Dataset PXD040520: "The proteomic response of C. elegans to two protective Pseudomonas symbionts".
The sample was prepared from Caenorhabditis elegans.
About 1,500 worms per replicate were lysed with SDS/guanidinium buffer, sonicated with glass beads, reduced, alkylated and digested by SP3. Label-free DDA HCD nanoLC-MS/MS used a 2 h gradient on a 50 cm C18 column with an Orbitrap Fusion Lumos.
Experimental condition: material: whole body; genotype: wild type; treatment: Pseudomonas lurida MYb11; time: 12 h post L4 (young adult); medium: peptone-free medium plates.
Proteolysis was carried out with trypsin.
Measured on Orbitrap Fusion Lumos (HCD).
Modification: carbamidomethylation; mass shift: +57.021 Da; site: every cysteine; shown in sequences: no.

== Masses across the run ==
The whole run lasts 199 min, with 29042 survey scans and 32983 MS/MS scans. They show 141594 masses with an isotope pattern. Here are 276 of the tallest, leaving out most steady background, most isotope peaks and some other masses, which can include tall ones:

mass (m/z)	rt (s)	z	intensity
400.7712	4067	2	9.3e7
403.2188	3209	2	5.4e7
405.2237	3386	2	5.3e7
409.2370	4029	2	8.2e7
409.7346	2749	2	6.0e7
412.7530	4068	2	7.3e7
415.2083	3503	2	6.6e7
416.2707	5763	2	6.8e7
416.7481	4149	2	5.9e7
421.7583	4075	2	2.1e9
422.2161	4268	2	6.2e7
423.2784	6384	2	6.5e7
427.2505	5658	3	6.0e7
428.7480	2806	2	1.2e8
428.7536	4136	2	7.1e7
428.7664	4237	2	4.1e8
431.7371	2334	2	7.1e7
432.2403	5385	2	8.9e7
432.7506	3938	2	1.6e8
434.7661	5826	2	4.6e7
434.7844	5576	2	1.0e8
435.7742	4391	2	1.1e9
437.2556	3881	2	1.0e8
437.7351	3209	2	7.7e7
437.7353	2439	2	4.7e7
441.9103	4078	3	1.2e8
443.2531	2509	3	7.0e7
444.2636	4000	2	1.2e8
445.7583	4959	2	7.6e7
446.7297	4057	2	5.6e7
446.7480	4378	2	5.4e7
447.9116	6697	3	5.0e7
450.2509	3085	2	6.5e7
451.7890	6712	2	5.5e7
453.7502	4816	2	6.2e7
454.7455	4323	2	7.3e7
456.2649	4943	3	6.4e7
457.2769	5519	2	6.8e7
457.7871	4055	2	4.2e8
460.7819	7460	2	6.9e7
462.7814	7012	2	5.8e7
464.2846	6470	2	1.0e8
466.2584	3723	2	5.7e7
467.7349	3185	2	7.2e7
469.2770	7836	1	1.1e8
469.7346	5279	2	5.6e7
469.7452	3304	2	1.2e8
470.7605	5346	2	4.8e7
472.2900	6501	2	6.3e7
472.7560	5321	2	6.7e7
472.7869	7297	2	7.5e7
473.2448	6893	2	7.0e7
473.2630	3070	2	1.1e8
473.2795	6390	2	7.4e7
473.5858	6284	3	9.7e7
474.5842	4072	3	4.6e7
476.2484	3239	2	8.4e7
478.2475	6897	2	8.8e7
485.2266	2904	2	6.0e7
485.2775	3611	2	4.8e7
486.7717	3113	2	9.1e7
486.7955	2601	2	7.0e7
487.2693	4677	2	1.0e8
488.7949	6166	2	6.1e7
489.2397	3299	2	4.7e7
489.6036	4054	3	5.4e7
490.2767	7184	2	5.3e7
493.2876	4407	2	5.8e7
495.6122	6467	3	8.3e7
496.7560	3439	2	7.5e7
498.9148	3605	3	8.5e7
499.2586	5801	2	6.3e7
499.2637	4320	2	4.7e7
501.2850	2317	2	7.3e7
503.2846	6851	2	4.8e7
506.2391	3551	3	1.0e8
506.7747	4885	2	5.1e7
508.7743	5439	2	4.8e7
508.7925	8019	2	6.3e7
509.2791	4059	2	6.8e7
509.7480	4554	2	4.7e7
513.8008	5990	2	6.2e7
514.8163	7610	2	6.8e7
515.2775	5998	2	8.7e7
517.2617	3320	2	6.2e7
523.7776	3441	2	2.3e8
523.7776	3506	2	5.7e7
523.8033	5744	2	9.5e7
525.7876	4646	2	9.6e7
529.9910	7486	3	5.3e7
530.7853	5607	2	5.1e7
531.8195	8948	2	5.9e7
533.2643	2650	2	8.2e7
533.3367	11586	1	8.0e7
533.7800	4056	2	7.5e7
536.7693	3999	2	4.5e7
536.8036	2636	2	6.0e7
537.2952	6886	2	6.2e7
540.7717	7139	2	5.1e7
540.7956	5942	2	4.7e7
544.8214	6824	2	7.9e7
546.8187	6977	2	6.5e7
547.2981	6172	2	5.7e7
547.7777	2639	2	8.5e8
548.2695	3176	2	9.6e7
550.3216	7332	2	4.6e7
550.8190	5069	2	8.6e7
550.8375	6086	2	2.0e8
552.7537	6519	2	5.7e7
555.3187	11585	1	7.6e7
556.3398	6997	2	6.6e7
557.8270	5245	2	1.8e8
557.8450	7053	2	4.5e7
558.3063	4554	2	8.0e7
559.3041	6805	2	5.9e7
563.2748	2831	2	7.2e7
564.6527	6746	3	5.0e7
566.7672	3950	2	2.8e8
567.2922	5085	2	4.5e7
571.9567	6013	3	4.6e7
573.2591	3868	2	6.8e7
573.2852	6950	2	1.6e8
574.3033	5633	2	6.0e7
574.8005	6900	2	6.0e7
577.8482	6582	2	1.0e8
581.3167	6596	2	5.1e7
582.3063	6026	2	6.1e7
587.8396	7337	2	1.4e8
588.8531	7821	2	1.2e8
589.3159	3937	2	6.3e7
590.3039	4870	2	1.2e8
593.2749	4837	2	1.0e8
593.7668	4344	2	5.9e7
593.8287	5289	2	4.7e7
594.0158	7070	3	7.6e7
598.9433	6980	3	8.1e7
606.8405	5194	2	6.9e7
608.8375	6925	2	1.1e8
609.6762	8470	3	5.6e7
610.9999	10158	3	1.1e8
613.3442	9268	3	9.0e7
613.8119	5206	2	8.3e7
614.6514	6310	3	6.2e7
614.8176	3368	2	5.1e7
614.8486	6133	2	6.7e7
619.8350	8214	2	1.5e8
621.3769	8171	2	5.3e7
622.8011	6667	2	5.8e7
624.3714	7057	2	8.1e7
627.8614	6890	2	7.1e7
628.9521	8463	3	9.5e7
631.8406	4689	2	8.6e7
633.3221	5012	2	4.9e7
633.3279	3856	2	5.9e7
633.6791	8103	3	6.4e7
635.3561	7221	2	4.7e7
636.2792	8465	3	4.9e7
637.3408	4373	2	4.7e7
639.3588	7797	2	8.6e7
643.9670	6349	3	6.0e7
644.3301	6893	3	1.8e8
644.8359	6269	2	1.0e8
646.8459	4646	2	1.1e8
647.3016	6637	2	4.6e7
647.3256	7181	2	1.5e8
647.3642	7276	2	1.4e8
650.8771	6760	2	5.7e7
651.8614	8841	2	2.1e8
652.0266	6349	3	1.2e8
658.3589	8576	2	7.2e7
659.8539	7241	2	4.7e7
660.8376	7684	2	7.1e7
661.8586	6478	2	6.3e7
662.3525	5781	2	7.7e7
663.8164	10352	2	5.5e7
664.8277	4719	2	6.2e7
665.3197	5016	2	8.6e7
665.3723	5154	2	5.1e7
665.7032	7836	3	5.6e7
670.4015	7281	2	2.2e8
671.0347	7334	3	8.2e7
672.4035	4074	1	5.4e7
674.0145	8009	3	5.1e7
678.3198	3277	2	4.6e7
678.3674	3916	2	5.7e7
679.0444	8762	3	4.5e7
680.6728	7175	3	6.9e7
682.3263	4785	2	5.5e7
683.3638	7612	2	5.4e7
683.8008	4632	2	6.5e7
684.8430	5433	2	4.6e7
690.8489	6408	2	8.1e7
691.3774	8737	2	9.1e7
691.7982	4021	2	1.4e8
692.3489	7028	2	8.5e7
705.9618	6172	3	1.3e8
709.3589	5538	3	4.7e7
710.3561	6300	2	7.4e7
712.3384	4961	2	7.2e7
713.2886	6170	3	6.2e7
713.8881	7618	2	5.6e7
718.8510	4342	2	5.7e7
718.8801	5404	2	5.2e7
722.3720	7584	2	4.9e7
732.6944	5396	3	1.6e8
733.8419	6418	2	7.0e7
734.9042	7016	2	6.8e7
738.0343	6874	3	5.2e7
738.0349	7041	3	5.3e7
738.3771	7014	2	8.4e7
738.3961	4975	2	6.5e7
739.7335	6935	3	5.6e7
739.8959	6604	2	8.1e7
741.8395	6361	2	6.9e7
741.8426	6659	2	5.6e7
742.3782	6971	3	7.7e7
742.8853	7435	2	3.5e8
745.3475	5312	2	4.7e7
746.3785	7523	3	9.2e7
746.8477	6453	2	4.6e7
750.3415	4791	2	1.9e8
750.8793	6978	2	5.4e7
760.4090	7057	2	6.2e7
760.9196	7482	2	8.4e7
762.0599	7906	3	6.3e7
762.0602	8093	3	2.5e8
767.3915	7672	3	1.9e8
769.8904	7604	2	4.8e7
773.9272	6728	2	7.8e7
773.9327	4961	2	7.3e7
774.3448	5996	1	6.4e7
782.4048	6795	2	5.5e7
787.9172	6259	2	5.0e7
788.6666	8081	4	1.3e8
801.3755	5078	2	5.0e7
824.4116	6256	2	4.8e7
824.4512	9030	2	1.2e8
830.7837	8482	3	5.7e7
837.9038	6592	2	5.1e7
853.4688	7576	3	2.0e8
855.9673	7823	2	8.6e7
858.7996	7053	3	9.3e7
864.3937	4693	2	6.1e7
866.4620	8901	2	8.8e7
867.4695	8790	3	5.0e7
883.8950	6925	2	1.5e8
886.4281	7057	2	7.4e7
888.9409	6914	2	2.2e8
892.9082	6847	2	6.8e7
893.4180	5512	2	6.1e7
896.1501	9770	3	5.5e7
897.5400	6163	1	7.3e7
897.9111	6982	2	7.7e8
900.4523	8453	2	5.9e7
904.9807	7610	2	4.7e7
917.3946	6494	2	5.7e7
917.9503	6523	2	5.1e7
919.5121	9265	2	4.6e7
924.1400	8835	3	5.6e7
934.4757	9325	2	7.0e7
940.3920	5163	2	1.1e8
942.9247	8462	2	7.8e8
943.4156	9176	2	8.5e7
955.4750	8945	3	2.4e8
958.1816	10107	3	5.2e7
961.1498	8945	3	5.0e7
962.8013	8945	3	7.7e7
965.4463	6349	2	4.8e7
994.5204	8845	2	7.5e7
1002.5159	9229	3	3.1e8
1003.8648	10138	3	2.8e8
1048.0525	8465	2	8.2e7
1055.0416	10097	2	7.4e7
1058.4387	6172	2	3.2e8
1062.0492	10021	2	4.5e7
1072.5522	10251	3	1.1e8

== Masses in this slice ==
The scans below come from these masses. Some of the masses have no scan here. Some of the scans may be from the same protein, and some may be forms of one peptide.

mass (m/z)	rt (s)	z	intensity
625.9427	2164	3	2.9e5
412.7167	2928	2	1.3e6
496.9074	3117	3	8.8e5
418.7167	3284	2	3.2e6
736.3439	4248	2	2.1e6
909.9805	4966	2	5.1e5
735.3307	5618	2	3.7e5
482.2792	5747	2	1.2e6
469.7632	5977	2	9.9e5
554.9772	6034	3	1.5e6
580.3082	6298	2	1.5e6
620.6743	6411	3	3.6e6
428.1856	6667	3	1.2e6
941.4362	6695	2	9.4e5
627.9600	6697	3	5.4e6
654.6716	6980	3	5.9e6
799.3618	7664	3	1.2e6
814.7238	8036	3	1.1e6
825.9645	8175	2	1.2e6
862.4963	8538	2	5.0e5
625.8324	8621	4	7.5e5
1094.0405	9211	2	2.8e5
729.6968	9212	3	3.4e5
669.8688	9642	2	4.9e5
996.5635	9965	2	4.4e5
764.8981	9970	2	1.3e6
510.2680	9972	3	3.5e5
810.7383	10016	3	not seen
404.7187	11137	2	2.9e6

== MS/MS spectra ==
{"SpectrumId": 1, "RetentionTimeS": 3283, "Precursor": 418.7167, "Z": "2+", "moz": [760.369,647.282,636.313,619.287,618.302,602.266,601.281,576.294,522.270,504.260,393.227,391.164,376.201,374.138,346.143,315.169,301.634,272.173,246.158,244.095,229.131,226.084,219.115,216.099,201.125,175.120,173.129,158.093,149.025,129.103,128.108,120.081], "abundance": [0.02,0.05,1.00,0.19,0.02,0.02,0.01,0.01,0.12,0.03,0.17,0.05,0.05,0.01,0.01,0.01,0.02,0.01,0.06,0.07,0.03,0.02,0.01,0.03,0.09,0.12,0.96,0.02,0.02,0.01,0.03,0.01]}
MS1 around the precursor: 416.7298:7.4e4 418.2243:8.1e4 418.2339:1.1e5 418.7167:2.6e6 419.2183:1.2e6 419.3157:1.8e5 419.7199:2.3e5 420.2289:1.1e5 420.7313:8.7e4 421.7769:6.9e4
Ion assignments: {"y1 +R": 175.12, "y2 +A": 246.16, "y3 +F": 393.23, "y4 +E": 522.27, "y5 +N": 636.31, "b2 +SI": 201.13, "b3 +N": 315.17, "y1-NH3": 158.09, "y2-NH3": 229.13, "y3-NH3": 376.20, "y4-H2O": 504.26, "y5-H2O": 618.30, "y5-NH3": 619.29, "a2": 173.13, "internal NE-CO": 216.10, "internal FA": 219.12, "internal NE-H2O": 226.08, "internal NE": 244.10, "internal NEF": 391.16, "immonium F": 120.08}
Assignment: SINEFAR - very strong
Source protein: Ferritin (ftn-2, Q9TYS3)

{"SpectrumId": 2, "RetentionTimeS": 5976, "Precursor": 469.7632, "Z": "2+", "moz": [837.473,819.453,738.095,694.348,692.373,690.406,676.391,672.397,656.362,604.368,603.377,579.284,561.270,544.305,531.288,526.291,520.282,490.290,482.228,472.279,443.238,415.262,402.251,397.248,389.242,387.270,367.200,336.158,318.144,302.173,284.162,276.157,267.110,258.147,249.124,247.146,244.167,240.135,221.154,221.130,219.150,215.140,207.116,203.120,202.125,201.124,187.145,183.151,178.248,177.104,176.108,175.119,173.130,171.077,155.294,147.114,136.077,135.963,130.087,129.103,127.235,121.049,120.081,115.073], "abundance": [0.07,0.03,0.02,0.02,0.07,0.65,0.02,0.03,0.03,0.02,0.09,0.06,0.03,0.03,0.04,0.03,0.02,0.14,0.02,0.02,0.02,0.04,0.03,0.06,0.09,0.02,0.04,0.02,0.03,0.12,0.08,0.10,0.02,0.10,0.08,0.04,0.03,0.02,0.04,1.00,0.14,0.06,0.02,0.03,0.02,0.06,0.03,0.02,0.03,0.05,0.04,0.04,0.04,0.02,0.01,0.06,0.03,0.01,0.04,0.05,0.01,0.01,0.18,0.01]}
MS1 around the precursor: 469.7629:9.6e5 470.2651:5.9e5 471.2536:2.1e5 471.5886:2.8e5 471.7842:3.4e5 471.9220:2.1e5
Ion assignments: {"y1 +K": 147.11, "y2 +E": 276.16, "y3 +L": 389.24, "y4 +T": 490.29, "y5 +L": 603.38, "y6 +S": 690.41, "y7 +F": 837.47, "b2 +TF": 249.12, "b3 +S": 336.16, "y1-H2O": 129.10, "y1-NH3": 130.09, "y2-H2O": 258.15, "y4-H2O": 472.28, "y6-H2O": 672.40, "b3-H2O": 318.14, "a2": 221.13, "internal SL-CO": 173.13, "internal LT-CO": 187.15, "internal SL": 201.12, "internal LT": 215.14, "internal SLT-H2O": 284.16, "internal SLT": 302.17, "immonium F": 120.08}
Assignment: TFSLTLEK - very strong
Source protein: Isocitrate dehydrogenase [NADP] (idh-2, O17643)

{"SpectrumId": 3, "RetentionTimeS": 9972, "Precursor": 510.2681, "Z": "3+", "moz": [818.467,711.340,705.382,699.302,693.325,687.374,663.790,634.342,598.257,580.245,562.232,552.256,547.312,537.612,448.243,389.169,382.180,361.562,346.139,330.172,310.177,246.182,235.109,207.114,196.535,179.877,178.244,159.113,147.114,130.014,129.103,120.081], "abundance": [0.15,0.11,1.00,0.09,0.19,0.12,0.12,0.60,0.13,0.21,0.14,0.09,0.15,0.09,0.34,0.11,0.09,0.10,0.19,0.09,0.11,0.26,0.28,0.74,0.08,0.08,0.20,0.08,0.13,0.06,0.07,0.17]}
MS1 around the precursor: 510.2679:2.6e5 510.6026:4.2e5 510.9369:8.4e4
Ion assignments: {"y1 +K": 147.11, "y2 +V": 246.18, "y4 +SD": 448.24, "y5 +V": 547.31, "y6 +S": 634.34, "y7 +A": 705.38, "y8 +I": 818.47, "b2 +SF": 235.11, "b3 +F": 382.18, "b5 +SE": 598.26, "b6 +I": 711.34, "y1-H2O": 129.10, "y7-H2O": 687.37, "b5-H2O": 580.25, "b6-H2O": 693.33, "a2": 207.11, "internal SVSD": 389.17, "immonium F": 120.08}
Assignment: SFFSEIIASVSDVK - very strong
Source protein: Serine/threonine-protein phosphatase 2A regulatory subunit sur-6 (sur-6, G5EDR3)

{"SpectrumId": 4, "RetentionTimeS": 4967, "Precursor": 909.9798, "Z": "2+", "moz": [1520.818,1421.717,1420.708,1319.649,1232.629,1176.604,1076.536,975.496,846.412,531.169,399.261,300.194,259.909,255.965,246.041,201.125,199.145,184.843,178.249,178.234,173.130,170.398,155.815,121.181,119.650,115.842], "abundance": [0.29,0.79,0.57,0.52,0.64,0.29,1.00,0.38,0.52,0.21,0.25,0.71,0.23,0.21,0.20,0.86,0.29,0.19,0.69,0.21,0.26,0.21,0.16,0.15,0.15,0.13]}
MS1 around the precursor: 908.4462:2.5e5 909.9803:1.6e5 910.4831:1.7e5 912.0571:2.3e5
Ion assignments: {"y9": 975.50, "y10 +T": 1076.54, "y12 +GV": 1232.63, "y13 +S": 1319.65, "y14 +T": 1420.71, "b2 +TV": 201.13, "b3 +V": 300.19, "b4 +V": 399.26, "a2": 173.13, "internal VV": 199.15, "y14 13C": 1421.72}
Assignment: TVVVTSGVTGAQTNESLR - strong
Source protein: Putative pyridoxal kinase (pdxk-1, O01824)

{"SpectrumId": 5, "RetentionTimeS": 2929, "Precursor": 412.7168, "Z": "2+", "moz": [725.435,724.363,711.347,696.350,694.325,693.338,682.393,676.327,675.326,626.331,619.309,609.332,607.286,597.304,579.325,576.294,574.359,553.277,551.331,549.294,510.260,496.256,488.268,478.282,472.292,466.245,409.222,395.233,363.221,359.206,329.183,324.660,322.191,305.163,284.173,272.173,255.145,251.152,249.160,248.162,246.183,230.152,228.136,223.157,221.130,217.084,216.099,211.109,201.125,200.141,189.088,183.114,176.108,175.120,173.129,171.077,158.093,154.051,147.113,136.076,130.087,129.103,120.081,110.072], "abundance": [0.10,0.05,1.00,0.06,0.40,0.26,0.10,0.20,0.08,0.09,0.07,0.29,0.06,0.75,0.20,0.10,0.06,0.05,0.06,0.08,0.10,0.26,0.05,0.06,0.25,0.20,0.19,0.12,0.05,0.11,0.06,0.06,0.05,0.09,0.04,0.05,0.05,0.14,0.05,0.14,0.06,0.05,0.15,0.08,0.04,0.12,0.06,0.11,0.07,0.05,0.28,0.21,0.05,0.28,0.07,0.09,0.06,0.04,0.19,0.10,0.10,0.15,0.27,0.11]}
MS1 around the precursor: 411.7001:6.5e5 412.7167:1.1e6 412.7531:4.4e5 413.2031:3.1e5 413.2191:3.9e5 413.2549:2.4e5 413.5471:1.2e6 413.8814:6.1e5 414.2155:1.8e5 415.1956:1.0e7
Ion assignments: {"y1 +R": 175.12, "y2 +F": 322.19, "y3 +S": 409.22, "y4 +S": 496.26, "y5 +T": 597.30, "y6 +N": 711.35, "b2 +IN": 228.14, "b3 +T": 329.18, "y1-NH3": 158.09, "y2-NH3": 305.16, "y6-H2O": 693.34, "y6-NH3": 694.33, "b2-NH3": 211.11, "a2": 200.14, "internal TS-H2O": 171.08, "internal TS": 189.09, "internal NT": 216.10, "immonium F": 120.08}
Assignment: INTSSFR - very strong
Source protein: Serine/threonine-protein phosphatase 2A regulatory subunit sur-6 (sur-6, G5EDR3)

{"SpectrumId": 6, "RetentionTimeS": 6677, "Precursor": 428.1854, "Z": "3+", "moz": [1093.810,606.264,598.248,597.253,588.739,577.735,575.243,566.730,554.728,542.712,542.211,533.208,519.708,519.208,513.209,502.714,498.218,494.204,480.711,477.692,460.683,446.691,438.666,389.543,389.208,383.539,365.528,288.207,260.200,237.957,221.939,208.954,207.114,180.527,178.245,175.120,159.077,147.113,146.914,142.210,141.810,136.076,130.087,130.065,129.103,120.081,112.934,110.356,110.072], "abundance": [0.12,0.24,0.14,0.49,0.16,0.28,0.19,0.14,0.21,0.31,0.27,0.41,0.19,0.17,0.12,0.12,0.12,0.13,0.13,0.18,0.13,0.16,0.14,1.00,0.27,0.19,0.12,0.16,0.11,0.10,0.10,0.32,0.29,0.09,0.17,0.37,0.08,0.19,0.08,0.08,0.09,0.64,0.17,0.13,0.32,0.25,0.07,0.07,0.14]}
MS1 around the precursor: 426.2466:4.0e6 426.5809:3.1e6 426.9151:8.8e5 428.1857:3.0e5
Ion assignments: no assignments
Assignment: unidentified

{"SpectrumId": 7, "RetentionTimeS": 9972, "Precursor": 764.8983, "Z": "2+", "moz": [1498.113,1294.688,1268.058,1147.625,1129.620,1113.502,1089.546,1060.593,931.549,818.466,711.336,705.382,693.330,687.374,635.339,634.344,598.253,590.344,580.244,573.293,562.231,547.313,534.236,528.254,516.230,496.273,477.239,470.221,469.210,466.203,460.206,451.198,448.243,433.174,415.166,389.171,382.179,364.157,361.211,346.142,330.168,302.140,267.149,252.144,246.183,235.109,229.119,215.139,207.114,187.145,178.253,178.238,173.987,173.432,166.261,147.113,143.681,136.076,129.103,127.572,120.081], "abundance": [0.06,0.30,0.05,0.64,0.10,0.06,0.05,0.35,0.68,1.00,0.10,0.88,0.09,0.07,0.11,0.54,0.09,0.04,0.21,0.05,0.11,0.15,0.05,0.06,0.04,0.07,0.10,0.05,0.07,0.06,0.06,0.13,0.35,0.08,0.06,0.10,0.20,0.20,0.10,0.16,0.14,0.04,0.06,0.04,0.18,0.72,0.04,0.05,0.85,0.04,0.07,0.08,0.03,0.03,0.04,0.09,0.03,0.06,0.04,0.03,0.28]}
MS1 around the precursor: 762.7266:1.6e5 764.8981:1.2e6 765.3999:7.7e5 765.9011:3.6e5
The same neutral mass as scan 3, at another charge and at about the same time. Shared peaks include that scan's b6, y1, y2, y4, y5, y6, y7 and y8.
Ion assignments: {"y1 +K": 147.11, "y2 +V": 246.18, "y3 +D": 361.21, "y4 +S": 448.24, "y5 +V": 547.31, "y6 +S": 634.34, "y7 +A": 705.38, "y8 +I": 818.47, "y9 +I": 931.55, "y10 +E": 1060.59, "y11 +S": 1147.63, "y12 +F": 1294.69, "b2 +SF": 235.11, "b3 +F": 382.18, "b4 +S": 469.21, "b5 +E": 598.25, "b6 +I": 711.34, "y1-H2O": 129.10, "y7-H2O": 687.37, "y11-H2O": 1129.62, "b4-H2O": 451.20, "b5-H2O": 580.24, "b6-H2O": 693.33, "a2": 207.11, "internal SEI": 330.17, "internal SVSD": 389.17, "internal FSEI": 477.24, "immonium F": 120.08}
Assignment: SFFSEIIASVSDVK - very strong
Source protein: Serine/threonine-protein phosphatase 2A regulatory subunit sur-6 (sur-6, G5EDR3)

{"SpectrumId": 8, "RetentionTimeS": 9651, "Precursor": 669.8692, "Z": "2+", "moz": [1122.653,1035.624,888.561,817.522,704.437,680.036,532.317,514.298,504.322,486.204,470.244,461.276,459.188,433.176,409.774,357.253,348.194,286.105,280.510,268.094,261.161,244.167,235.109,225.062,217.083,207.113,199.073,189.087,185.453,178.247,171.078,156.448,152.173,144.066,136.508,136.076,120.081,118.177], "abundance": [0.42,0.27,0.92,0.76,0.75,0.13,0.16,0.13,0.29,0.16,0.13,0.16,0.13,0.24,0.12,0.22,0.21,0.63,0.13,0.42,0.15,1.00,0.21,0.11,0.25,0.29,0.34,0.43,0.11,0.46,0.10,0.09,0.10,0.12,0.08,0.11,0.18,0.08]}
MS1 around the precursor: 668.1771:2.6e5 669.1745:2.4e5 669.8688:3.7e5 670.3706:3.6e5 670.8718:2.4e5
Ion assignments: {"y2 +PK": 244.17, "y3 +L": 357.25, "y4 +F": 504.32, "y6 +SI": 704.44, "y7 +L": 817.52, "y8 +A": 888.56, "y9 +F": 1035.62, "y10 +S": 1122.65, "b2 +DT": 217.08, "b2-H2O": 199.07, "b3-H2O": 286.11, "b4-H2O": 433.18, "a2": 189.09, "internal SF-CO": 207.11, "internal SF": 235.11, "internal IF": 261.16, "internal SIF": 348.19, "internal LSIF": 461.28, "immonium F": 120.08}
Assignment: DTSFALSIFLPK - very strong
Source protein: Serine or cysteine protease inhibitor (srp-6, G5EFH4)

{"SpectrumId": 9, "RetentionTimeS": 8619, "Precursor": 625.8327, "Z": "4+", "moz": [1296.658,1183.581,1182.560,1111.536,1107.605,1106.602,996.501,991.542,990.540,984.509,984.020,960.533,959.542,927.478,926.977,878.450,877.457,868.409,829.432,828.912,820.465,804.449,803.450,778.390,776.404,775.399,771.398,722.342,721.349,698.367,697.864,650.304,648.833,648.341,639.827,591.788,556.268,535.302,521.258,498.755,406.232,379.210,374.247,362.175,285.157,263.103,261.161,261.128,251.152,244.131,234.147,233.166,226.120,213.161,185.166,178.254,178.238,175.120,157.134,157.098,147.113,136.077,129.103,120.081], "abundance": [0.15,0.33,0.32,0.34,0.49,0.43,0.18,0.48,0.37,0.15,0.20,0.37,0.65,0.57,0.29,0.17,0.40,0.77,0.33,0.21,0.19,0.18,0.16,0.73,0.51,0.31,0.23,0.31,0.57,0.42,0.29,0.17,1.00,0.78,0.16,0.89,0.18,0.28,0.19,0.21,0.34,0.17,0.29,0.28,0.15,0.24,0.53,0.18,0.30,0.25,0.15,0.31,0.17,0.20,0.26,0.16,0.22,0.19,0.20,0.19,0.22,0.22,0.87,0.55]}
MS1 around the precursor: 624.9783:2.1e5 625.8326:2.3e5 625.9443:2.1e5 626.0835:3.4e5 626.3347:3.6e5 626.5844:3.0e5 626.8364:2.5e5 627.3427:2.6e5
Ion assignments: {"y1 +K": 147.11, "y2 +S": 234.15, "y4 +AT": 406.23, "y5 +D": 521.26, "y6 +E": 650.30, "y7 +A": 721.35, "y8 +F": 868.41, "y9 +K": 996.50, "y9²⁺": 498.76, "y10 +D": 1111.54, "y10²⁺": 556.27, "y11 +A": 1182.56, "y11²⁺": 591.79, "y13²⁺ +VI": 697.86, "y14²⁺ +F": 771.40, "y15²⁺ +D": 828.91, "y16²⁺ +V": 878.45, "y17²⁺ +P": 926.98, "b2 +GV": 157.10, "b3 +Q": 285.16, "b5 +IH": 535.30, "b9": 959.54, "b10 +F": 1106.60, "b18²⁺": 990.54, "a2": 129.10, "internal VI-CO": 185.17, "internal VI": 213.16, "internal DK": 244.13, "internal IH": 251.15, "internal DF": 263.10, "internal VDF": 362.18, "internal QIH": 379.21, "immonium F": 120.08, "y13²⁺ 13C": 698.37, "y17²⁺ 13C": 927.48, "b10 13C": 1107.61}
Assignment: GVQIHLPVDFVIADKFAEDATSK - very strong
Source protein: Probable phosphoglycerate kinase (pgk-1, P91427)

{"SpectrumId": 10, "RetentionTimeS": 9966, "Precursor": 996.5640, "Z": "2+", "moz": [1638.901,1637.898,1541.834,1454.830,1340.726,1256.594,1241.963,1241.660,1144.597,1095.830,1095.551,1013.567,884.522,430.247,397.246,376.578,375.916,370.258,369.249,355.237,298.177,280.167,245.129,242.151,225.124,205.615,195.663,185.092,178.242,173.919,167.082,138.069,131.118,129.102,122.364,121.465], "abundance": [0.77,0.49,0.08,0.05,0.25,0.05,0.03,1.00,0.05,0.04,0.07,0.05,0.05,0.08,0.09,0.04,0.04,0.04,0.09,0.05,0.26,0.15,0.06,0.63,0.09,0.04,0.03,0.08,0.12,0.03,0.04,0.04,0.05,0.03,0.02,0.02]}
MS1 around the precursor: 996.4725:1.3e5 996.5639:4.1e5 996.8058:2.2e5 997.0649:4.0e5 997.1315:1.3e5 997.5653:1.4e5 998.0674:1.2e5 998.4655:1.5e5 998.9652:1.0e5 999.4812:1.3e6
Ion assignments: {"y4": 430.25, "y8": 884.52, "y9 +E": 1013.57, "y10 +M": 1144.60, "y11 +P": 1241.66, "y12 +V": 1340.73, "y15 +PSI": 1637.90, "b2 +LQ": 242.15, "b3 +I": 355.24, "b2-NH3": 225.12, "internal PS-H2O": 167.08, "internal PS": 185.09, "internal IPS-H2O": 280.17, "internal IPS": 298.18, "internal PSIV": 397.25, "y15 13C": 1638.90}
Assignment: LQIPSIVPMELIVEASPR - strong
Source protein: Serine/threonine-protein phosphatase 2A regulatory subunit sur-6 (sur-6, G5EDR3)

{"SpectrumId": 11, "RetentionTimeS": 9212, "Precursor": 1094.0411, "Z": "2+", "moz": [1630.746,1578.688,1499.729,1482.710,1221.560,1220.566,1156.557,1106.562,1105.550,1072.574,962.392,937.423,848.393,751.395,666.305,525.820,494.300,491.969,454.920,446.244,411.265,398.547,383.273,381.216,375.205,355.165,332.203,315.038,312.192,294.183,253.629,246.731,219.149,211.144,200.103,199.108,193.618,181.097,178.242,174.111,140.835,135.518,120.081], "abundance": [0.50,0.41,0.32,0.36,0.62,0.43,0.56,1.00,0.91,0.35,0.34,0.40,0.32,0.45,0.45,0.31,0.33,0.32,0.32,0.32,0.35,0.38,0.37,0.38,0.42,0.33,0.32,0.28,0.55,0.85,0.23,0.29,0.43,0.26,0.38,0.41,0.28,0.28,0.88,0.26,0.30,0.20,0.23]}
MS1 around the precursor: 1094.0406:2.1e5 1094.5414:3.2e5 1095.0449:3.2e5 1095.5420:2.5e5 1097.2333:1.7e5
Ion assignments: {"y2 +FK": 294.18, "y7": 751.40, "y10 +PQE": 1105.55, "b3 +FVQ": 375.21, "b4 +A": 446.24, "a2": 219.15, "internal PQE": 355.17, "immonium F": 120.08, "y10 13C": 1106.56}
Assignment: FVQALFDFNPQESGELAFK - strong
Source protein: Sex muscle abnormal protein 5 (sem-5, P29355)

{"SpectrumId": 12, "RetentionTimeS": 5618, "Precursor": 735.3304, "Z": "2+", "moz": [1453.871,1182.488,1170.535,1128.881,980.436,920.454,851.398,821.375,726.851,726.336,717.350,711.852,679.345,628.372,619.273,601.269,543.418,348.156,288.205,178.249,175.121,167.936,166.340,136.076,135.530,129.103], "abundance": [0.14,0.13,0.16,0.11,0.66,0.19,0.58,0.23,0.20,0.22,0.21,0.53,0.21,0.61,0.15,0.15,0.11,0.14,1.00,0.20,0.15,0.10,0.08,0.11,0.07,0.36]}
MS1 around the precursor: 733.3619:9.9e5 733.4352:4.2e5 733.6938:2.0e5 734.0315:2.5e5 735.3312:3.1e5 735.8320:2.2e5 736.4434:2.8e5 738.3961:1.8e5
Ion assignments: {"y1 +R": 175.12, "y2 +I": 288.21, "y5 +EFD": 679.35, "y7 +GD": 851.40, "y8 +E": 980.44, "b5": 619.27, "b5-H2O": 601.27, "prec-H2O²⁺": 726.34, "immonium Y": 136.08}
Assignment: (-17.03)-QSYKEGDEFDIR - strong
Source protein: Galectin (C53D6.7, Q18813)

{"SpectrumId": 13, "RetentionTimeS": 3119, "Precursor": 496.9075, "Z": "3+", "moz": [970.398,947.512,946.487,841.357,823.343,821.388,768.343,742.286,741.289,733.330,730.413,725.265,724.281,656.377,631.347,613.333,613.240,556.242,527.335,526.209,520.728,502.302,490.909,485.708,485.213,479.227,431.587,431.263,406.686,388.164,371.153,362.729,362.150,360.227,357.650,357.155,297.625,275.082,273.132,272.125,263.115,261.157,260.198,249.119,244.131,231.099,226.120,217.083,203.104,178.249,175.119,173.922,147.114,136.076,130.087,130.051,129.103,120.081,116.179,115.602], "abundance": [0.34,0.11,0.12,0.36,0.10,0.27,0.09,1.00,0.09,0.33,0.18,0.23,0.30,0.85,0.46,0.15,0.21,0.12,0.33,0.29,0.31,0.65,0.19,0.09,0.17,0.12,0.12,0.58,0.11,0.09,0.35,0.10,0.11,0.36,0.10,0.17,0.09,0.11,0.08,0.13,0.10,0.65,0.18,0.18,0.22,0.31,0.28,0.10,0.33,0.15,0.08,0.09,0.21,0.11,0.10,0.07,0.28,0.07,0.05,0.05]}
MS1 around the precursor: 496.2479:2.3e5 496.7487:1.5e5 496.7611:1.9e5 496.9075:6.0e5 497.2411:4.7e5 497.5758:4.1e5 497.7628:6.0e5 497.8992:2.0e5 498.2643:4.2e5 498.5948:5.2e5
Ion assignments: {"y1 +K": 147.11, "y2 +N": 261.16, "y3 +V": 360.23, "y4 +A": 431.26, "y5 +A": 502.30, "y6 +E": 631.35, "y7 +V": 730.41, "y9 +SE": 946.49, "y1-H2O": 129.10, "y1-NH3": 130.09, "y2-NH3": 244.13, "y6-H2O": 613.33, "b3-H2O": 388.16, "b4-NH3": 526.21, "b4-H2O²⁺": 263.12, "b5-NH3": 613.24, "b6-NH3": 742.29, "b6-H2O²⁺": 371.15, "b7-NH3": 841.36, "b8-NH3": 970.40, "b8-H2O²⁺": 485.21, "b9-H2O²⁺": 520.73, "b10-H2O²⁺": 556.24, "prec-H2O³⁺": 490.91, "internal SE": 217.08, "internal EAA": 272.13, "immonium Y": 136.08}
Assignment: QNYHSEVEAAVNK - very strong
Source protein: Ferritin (ftn-2, Q9TYS3)

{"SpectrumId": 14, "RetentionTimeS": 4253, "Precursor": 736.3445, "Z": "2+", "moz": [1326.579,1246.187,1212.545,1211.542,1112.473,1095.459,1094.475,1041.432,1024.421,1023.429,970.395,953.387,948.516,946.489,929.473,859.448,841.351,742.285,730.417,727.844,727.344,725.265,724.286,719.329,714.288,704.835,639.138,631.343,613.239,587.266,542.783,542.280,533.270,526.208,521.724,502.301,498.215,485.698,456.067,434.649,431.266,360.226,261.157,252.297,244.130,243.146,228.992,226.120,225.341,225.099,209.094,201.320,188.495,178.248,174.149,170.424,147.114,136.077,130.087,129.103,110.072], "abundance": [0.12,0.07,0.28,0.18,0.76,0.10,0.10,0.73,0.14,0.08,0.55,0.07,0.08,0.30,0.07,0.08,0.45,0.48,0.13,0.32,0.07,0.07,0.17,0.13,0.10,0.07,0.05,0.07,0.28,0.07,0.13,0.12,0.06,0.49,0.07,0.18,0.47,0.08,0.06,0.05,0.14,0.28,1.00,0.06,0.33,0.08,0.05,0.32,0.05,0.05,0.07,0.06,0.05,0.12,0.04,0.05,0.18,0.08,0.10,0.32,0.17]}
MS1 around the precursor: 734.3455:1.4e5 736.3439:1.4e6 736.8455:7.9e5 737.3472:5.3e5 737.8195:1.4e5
Compared with scan 13, the neutral mass is about 17.03 Da lighter. Recurring here: scan 13's y1, y2, y3, y4, y5, y6, y7 and y9.
Ion assignments: {"y1 +K": 147.11, "y2 +N": 261.16, "y3 +V": 360.23, "y4 +A": 431.27, "y5 +A": 502.30, "y6 +E": 631.34, "y7 +V": 730.42, "y8 +E": 859.45, "y9 +S": 946.49, "y10²⁺ +H": 542.28, "b4": 526.21, "b5 +S": 613.24, "b6 +E": 742.29, "b7 +V": 841.35, "b8 +E": 970.40, "b8²⁺": 485.70, "b9 +A": 1041.43, "b10 +A": 1112.47, "b11 +V": 1211.54, "y1-H2O": 129.10, "y1-NH3": 130.09, "y2-H2O": 243.15, "y2-NH3": 244.13, "y9-NH3": 929.47, "y10-H2O²⁺": 533.27, "b6-NH3": 725.27, "b9-H2O": 1023.43, "b10-H2O": 1094.48, "b10-NH3": 1095.46, "a4": 498.22, "a6": 714.29, "prec-H2O²⁺": 727.34, "prec-NH3²⁺": 727.84, "internal HS": 225.10, "immonium H": 110.07, "immonium Y": 136.08, "y10²⁺ 13C": 542.78}
Assignment: (-17.03)-QNYHSEVEAAVNK - very strong
Source protein: Ferritin (ftn-2, Q9TYS3)

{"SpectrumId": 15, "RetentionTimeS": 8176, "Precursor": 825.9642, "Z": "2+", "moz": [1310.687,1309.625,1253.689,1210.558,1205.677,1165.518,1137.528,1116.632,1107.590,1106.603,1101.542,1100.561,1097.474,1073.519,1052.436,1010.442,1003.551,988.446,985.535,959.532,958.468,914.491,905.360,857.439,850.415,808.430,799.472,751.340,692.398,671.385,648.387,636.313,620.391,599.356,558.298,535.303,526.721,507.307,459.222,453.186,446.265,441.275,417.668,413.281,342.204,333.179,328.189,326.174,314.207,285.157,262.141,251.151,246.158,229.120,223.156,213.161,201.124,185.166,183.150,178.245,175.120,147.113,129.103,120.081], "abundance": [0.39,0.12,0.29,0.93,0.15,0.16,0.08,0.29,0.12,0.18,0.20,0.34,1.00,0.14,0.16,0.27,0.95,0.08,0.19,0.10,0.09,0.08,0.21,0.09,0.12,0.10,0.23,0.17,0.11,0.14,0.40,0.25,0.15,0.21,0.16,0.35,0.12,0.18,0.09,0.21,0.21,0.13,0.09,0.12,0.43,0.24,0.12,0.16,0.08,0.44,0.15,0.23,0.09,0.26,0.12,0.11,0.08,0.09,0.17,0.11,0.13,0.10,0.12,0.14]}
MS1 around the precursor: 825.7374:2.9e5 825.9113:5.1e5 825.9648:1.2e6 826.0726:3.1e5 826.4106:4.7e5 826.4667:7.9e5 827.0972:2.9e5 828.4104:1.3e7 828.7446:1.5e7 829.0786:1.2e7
Compared with scan 9, this peptide measures about 849.39 Da lighter. Shared peaks include scan 9's b3, b5, b9, b10 and y1. Moved by the same mass: that scan's y10 to 262.14 (y2 here), y11 to 333.18 (y3 here).
Ion assignments: {"y1 +K": 147.11, "y2 +D": 262.14, "y3 +A": 333.18, "y4 +I": 446.27, "y6 +FV": 692.40, "y9 +PVD": 1003.55, "y10 +L": 1116.63, "y11 +H": 1253.69, "b3 +GVQ": 285.16, "b5 +IH": 535.30, "b6 +L": 648.39, "b9 +PVD": 959.53, "b10 +F": 1106.60, "b11 +V": 1205.68, "y9-H2O": 985.54, "a2": 129.10, "a5": 507.31, "a6": 620.39, "internal PVDFV": 558.30, "internal PVDFVI": 671.39, "immonium F": 120.08}
Assignment: GVQIHLPVDFVIADK - very strong
Source protein: Probable phosphoglycerate kinase (pgk-1, P91427)
Probable co-eluting peptide: HRDM(+15.99)DYAFLPIDADSIPEVVR (3+, m/z 825.74): y1 175.12, y5 599.36, y7 799.47, b7 905.36, b8 1052.44, y10 1100.56, b9 1165.52

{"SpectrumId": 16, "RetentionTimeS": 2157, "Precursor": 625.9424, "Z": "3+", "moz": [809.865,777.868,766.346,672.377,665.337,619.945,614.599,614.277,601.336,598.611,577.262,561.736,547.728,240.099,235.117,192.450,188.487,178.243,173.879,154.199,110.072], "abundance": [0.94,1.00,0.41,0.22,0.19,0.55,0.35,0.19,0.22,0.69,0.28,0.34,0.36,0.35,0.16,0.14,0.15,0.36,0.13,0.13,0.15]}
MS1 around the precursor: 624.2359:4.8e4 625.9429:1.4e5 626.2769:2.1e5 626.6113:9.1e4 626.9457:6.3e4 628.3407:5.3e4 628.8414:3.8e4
Ion assignments: {"y5": 665.34, "y12²⁺": 766.35, "y13²⁺ +S": 809.87, "b2-H2O": 240.10, "b9-H2O²⁺": 561.74, "prec-H2O³⁺": 619.95, "immonium H": 110.07}
Assignment: EQSDEEREHATELM(+15.99)R - weak
Source protein: Ferritin (ftn-2, Q9TYS3), if the peptide is right

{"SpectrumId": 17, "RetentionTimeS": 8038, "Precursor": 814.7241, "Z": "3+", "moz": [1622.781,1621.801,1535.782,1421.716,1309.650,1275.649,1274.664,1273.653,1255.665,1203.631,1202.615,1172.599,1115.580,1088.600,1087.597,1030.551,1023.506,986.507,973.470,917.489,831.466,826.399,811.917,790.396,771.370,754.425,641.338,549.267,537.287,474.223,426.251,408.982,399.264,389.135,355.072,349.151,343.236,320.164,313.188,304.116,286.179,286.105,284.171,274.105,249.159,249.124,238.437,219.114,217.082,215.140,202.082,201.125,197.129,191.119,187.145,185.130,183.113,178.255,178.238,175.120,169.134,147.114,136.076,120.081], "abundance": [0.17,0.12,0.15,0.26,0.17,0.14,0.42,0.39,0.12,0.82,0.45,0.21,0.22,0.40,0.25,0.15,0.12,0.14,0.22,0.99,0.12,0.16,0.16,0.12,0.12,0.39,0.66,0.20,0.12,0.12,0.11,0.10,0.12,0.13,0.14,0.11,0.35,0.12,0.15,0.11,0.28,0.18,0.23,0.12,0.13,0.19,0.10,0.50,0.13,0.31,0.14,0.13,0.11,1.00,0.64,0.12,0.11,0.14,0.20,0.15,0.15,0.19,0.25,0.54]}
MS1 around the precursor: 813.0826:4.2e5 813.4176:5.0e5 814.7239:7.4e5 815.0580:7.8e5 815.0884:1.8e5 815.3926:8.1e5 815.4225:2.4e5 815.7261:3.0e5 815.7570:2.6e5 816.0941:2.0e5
Ion assignments: {"y1 +K": 147.11, "y2 +H": 284.17, "y4 +AA": 426.25, "y6 +SQ": 641.34, "y7 +I": 754.43, "y8 +Y": 917.49, "y10 +GI": 1087.60, "y11 +D": 1202.62, "y12 +A": 1273.65, "y15 +SNF": 1621.80, "b2 +AF": 219.11, "b3 +T": 320.16, "y5-NH3": 537.29, "y12-H2O": 1255.67, "a2": 191.12, "internal LS-H2O": 183.11, "internal LS": 201.13, "internal SN": 202.08, "internal TD": 217.08, "internal FT": 249.12, "internal DSA": 274.11, "internal TDS-H2O": 286.11, "internal TDS": 304.12, "internal SNF": 349.15, "internal DSAD": 389.14, "immonium F": 120.08, "immonium Y": 136.08, "y12 13C": 1274.66}
Assignment: AFTDSADLSNFADGIYISQAAHK - very strong
Source protein: Serine or cysteine protease inhibitor (srp-6, G5EFH4)

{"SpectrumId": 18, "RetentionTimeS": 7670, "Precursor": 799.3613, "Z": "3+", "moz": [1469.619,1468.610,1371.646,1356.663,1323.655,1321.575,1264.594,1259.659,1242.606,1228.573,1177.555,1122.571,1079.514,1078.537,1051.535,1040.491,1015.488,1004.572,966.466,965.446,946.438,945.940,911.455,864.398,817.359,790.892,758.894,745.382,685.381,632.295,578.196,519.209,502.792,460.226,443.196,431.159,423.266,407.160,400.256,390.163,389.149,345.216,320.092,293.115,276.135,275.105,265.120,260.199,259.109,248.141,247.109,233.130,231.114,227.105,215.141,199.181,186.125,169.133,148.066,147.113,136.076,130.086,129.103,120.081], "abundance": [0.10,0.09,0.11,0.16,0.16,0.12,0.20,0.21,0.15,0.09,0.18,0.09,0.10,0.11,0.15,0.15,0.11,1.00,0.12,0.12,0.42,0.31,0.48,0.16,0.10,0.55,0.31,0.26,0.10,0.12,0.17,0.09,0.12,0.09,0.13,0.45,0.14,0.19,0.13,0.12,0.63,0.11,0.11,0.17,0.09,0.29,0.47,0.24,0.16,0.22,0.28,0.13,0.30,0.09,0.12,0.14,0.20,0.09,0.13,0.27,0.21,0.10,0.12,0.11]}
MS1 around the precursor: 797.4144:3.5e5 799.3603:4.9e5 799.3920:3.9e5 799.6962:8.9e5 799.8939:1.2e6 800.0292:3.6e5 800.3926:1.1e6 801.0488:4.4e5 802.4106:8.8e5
Ion assignments: {"y1 +K": 147.11, "y2 +L": 260.20, "y3 +Y": 423.27, "y7": 911.46, "y8 +E": 1040.49, "y9 +H": 1177.56, "y10 +S": 1264.59, "y14²⁺": 864.40, "y15²⁺ +Y": 945.94, "b2 +EY": 293.12, "b3 +N": 407.16, "y1-H2O": 129.10, "y1-NH3": 130.09, "b2-H2O": 275.11, "b3-H2O": 389.15, "b12-NH3": 1468.61, "a2": 265.12, "immonium F": 120.08, "immonium Y": 136.08, "y15²⁺ 13C": 946.44, "b12-NH3 13C": 1469.62}
Assignment: EYNVYSTFQSHEPEFDYLK - very strong
Source protein: Serine/threonine-protein phosphatase 2A regulatory subunit sur-6 (sur-6, G5EDR3)

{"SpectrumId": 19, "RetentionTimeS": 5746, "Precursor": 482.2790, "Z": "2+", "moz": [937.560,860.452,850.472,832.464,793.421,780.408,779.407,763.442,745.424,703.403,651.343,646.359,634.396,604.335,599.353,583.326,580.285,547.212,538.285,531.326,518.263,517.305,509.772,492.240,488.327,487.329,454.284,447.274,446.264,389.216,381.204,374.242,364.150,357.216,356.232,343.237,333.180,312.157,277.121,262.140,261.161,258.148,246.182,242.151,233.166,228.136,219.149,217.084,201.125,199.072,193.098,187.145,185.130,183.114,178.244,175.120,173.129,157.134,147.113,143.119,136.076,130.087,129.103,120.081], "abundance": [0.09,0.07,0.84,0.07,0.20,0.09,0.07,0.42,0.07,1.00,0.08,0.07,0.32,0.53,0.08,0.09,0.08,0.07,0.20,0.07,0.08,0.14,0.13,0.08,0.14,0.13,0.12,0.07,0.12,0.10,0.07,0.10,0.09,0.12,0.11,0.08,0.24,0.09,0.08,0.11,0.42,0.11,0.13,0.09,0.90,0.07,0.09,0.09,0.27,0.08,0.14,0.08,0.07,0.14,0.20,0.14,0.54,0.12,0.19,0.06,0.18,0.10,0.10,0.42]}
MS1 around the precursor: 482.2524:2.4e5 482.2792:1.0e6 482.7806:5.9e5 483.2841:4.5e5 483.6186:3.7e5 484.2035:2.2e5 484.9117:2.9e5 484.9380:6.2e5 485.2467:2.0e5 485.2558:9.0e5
Ion assignments: {"y1 +K": 147.11, "y2 +D": 262.14, "y3 +A": 333.18, "y4 +I": 446.26, "y5 +A": 517.31, "y6 +S": 604.34, "y7 +V": 703.40, "y8 +F": 850.47, "b2 +LF": 261.16, "y1-H2O": 129.10, "y1-NH3": 130.09, "y8-H2O": 832.46, "a2": 233.17, "internal AI-CO": 157.13, "internal AI": 185.13, "internal VSA": 258.15, "immonium F": 120.08}
Assignment: LFVSAIADK - very strong
Source protein: Galectin (C53D6.7, Q18813)
Probable co-eluting peptide: LSEFLQVK (2+, m/z 482.28): b2 201.13, y2 246.18, y3 374.24, y4 487.33, y5 634.40, y6 763.44

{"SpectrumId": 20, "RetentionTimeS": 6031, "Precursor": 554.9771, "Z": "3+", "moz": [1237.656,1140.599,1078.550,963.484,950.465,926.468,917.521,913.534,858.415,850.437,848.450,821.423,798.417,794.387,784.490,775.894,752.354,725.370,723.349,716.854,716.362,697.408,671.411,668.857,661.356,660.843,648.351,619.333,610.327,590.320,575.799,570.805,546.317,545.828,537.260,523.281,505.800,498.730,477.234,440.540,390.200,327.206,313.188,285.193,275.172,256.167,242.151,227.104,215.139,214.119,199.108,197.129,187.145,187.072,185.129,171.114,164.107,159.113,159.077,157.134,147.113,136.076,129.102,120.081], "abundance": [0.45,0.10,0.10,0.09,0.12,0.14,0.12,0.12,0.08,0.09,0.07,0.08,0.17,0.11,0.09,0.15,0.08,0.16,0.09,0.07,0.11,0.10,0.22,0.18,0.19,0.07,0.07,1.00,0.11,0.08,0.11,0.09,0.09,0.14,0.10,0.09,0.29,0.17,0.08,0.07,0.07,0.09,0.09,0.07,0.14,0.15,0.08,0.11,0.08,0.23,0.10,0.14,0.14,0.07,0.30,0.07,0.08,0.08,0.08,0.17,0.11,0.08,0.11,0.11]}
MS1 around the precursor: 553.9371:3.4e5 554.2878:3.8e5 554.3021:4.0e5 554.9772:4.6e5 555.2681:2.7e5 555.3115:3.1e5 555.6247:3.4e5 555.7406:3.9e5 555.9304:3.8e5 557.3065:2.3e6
Ion assignments: {"y1 +K": 147.11, "y3 +GA": 275.17, "y4 +N(+0.98)": 390.20, "y5 +S": 477.23, "y6 +L": 590.32, "y7 +A": 661.36, "y8 +H": 798.42, "y9 +Q": 926.47, "y11 +TI": 1140.60, "y11²⁺": 570.81, "y12 +P": 1237.66, "y12²⁺": 619.33, "y13²⁺ +V": 668.86, "b2 +IA": 185.13, "b3 +A": 256.17, "b4 +A": 327.21, "y1-H2O": 129.10, "y12-H2O²⁺": 610.33, "a2": 157.13, "internal AV": 171.11, "internal TI-CO": 187.15, "internal VP": 197.13, "internal PT": 199.11, "internal AAA": 214.12, "internal TI": 215.14, "internal IQ": 242.15, "internal AAAV": 313.19, "internal PTIQHA": 648.35}
Assignment: IAAAVPTIQHALSN(+0.98)GAK - very strong
Source protein: Probable phosphoglycerate kinase (pgk-1, P91427)

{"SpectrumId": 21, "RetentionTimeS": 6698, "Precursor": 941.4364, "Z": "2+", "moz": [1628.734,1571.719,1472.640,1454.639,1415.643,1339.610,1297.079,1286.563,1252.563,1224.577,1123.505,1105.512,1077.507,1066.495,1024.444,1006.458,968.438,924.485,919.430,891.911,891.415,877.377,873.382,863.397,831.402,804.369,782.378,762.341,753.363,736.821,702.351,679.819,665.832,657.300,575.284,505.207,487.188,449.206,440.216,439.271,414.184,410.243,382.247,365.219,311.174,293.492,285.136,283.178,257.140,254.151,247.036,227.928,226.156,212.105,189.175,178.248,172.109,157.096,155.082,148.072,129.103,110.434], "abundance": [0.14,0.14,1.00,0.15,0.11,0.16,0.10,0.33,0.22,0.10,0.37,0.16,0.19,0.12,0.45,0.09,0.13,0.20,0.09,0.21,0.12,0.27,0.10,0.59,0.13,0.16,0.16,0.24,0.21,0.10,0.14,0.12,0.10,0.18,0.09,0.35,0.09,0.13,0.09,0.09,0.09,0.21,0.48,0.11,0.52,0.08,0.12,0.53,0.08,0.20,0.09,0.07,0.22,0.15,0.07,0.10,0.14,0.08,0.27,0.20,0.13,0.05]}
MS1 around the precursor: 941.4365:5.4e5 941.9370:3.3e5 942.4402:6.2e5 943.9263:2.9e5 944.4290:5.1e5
Ion assignments: {"y4": 505.21, "y6 +KE": 762.34, "y7 +D": 877.38, "y8 +F": 1024.44, "y9 +V": 1123.51, "y10 +Y": 1286.56, "y11 +E": 1415.64, "y12 +G": 1472.64, "y12²⁺": 736.82, "y13 +V": 1571.72, "y14 +G": 1628.73, "y15²⁺ +P": 863.40, "y16²⁺ +G": 891.91, "b2 +VG": 157.10, "b3 +P": 254.15, "b4 +G": 311.17, "b5 +V": 410.24, "b15²⁺": 831.40, "y4-H2O": 487.19, "y9-H2O": 1105.51, "y12-H2O": 1454.64, "a2": 129.10, "a3": 226.16, "a4": 283.18, "a5": 382.25, "internal GP": 155.08, "internal GPG": 212.11, "internal HF-CO": 257.14, "internal HF": 285.14, "internal PGVGE": 440.22, "internal VGEY": 449.21}
Assignment: VGPGVGEYVFDKEHFSD - very strong
Source protein: Ferritin (ftn-2, Q9TYS3)

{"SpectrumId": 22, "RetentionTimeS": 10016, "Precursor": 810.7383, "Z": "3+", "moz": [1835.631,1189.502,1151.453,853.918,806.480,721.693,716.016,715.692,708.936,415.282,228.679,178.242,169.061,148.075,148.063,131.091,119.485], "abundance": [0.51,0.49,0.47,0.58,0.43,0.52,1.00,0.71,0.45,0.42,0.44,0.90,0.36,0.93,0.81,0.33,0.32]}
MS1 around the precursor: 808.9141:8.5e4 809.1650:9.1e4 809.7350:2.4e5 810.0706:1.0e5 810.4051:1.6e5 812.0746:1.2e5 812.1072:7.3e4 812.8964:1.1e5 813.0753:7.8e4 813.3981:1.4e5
Ion assignments: {"y14²⁺": 853.92}
Assignment: FKM(+15.99)TISTEIDEERTLCVVSR - weak
Source protein: protein-serine/threonine phosphatase (CELE_W04A8.1, A0A8S4Q990), if the peptide is right

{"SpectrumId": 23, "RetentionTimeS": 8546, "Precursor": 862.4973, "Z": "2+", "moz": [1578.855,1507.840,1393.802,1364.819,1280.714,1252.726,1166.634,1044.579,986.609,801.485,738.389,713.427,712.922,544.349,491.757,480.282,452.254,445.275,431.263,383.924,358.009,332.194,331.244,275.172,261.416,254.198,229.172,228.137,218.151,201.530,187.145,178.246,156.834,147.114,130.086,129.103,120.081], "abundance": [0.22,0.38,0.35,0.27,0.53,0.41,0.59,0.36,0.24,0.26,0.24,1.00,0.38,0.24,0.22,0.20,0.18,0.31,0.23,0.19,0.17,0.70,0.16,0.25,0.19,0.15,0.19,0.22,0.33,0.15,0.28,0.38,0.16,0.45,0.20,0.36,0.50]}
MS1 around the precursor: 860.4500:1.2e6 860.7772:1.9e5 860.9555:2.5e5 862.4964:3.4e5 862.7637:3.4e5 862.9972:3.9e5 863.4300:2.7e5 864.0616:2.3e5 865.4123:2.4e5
Ion assignments: {"y1 +K": 147.11, "y2 +A": 218.15, "y3 +G": 275.17, "y4 +G": 332.19, "y5 +L": 445.28, "y10": 986.61, "y14²⁺": 712.92, "b7": 738.39, "b9²⁺ +PF": 491.76, "b11 +LA": 1166.63, "y1-H2O": 129.10, "y1-NH3": 130.09, "immonium F": 120.08}
Assignment: ALDNPARPFLAILGGAK - very strong
Source protein: Probable phosphoglycerate kinase (pgk-1, P91427)

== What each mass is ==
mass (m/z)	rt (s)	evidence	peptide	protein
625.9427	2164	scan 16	EQSDEEREHATELM(+15.99)R (uncertain)	ftn-2, if the peptide is right
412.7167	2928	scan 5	INTSSFR	sur-6
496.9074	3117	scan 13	QNYHSEVEAAVNK	ftn-2
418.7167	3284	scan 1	SINEFAR	ftn-2
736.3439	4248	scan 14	(-17.03)-QNYHSEVEAAVNK	ftn-2
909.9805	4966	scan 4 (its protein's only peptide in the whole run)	TVVVTSGVTGAQTNESLR	pdxk-1 (rests on one peptide)
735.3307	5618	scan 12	(-17.03)-QSYKEGDEFDIR	C53D6.7
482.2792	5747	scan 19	LFVSAIADK	C53D6.7
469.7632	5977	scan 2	TFSLTLEK	idh-2
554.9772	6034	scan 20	IAAAVPTIQHALSN(+0.98)GAK	pgk-1
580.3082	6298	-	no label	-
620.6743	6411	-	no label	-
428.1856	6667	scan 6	no label	-
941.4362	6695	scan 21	VGPGVGEYVFDKEHFSD	ftn-2
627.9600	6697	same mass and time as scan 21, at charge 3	VGPGVGEYVFDKEHFSD	ftn-2
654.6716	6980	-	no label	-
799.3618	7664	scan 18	EYNVYSTFQSHEPEFDYLK	sur-6
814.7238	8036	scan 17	AFTDSADLSNFADGIYISQAAHK	srp-6
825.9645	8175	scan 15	GVQIHLPVDFVIADK	pgk-1
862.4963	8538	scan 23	ALDNPARPFLAILGGAK	pgk-1
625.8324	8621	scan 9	GVQIHLPVDFVIADKFAEDATSK	pgk-1
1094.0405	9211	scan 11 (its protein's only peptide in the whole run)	FVQALFDFNPQESGELAFK	sem-5 (rests on one peptide)
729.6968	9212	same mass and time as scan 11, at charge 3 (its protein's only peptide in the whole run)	FVQALFDFNPQESGELAFK	sem-5 (rests on one peptide)
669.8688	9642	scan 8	DTSFALSIFLPK	srp-6
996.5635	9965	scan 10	LQIPSIVPMELIVEASPR	sur-6
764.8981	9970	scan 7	SFFSEIIASVSDVK	sur-6
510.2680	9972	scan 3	SFFSEIIASVSDVK	sur-6
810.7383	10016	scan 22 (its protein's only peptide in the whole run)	FKM(+15.99)TISTEIDEERTLCVVSR (only a guess)	protein-serine/threonine phosphatase (A0A8S4Q990), if the peptide is right (rests on one peptide)
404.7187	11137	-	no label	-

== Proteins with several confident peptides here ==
- Scans 1, 13, 14 and 21: 3 peptides of Ferritin (ftn-2, Q9TYS3). These scans cover residues 6-18, 140-146 and 154-170 of its 170 residues. Scan 16 may belong here too.
- Scans 3, 5, 7, 10 and 18: 4 peptides of Serine/threonine-protein phosphatase 2A regulatory subunit sur-6 (sur-6, G5EDR3). These scans cover residues 109-127, 183-189, 192-209 and 319-332 of its 495 residues.
- Scans 8 and 17: 2 peptides of Serine or cysteine protease inhibitor (srp-6, G5EFH4). These scans cover residues 228-239 and 295-317 of its 375 residues.
- Scans 9, 15, 20 and 23: 4 peptides of Probable phosphoglycerate kinase (pgk-1, P91427). These scans cover residues 40-56, 199-215 and 276-298 of its 417 residues.
- Scans 12 and 19: 2 peptides of Galectin (C53D6.7, Q18813). These scans cover residues 116-127 and 195-203 of its 311 residues.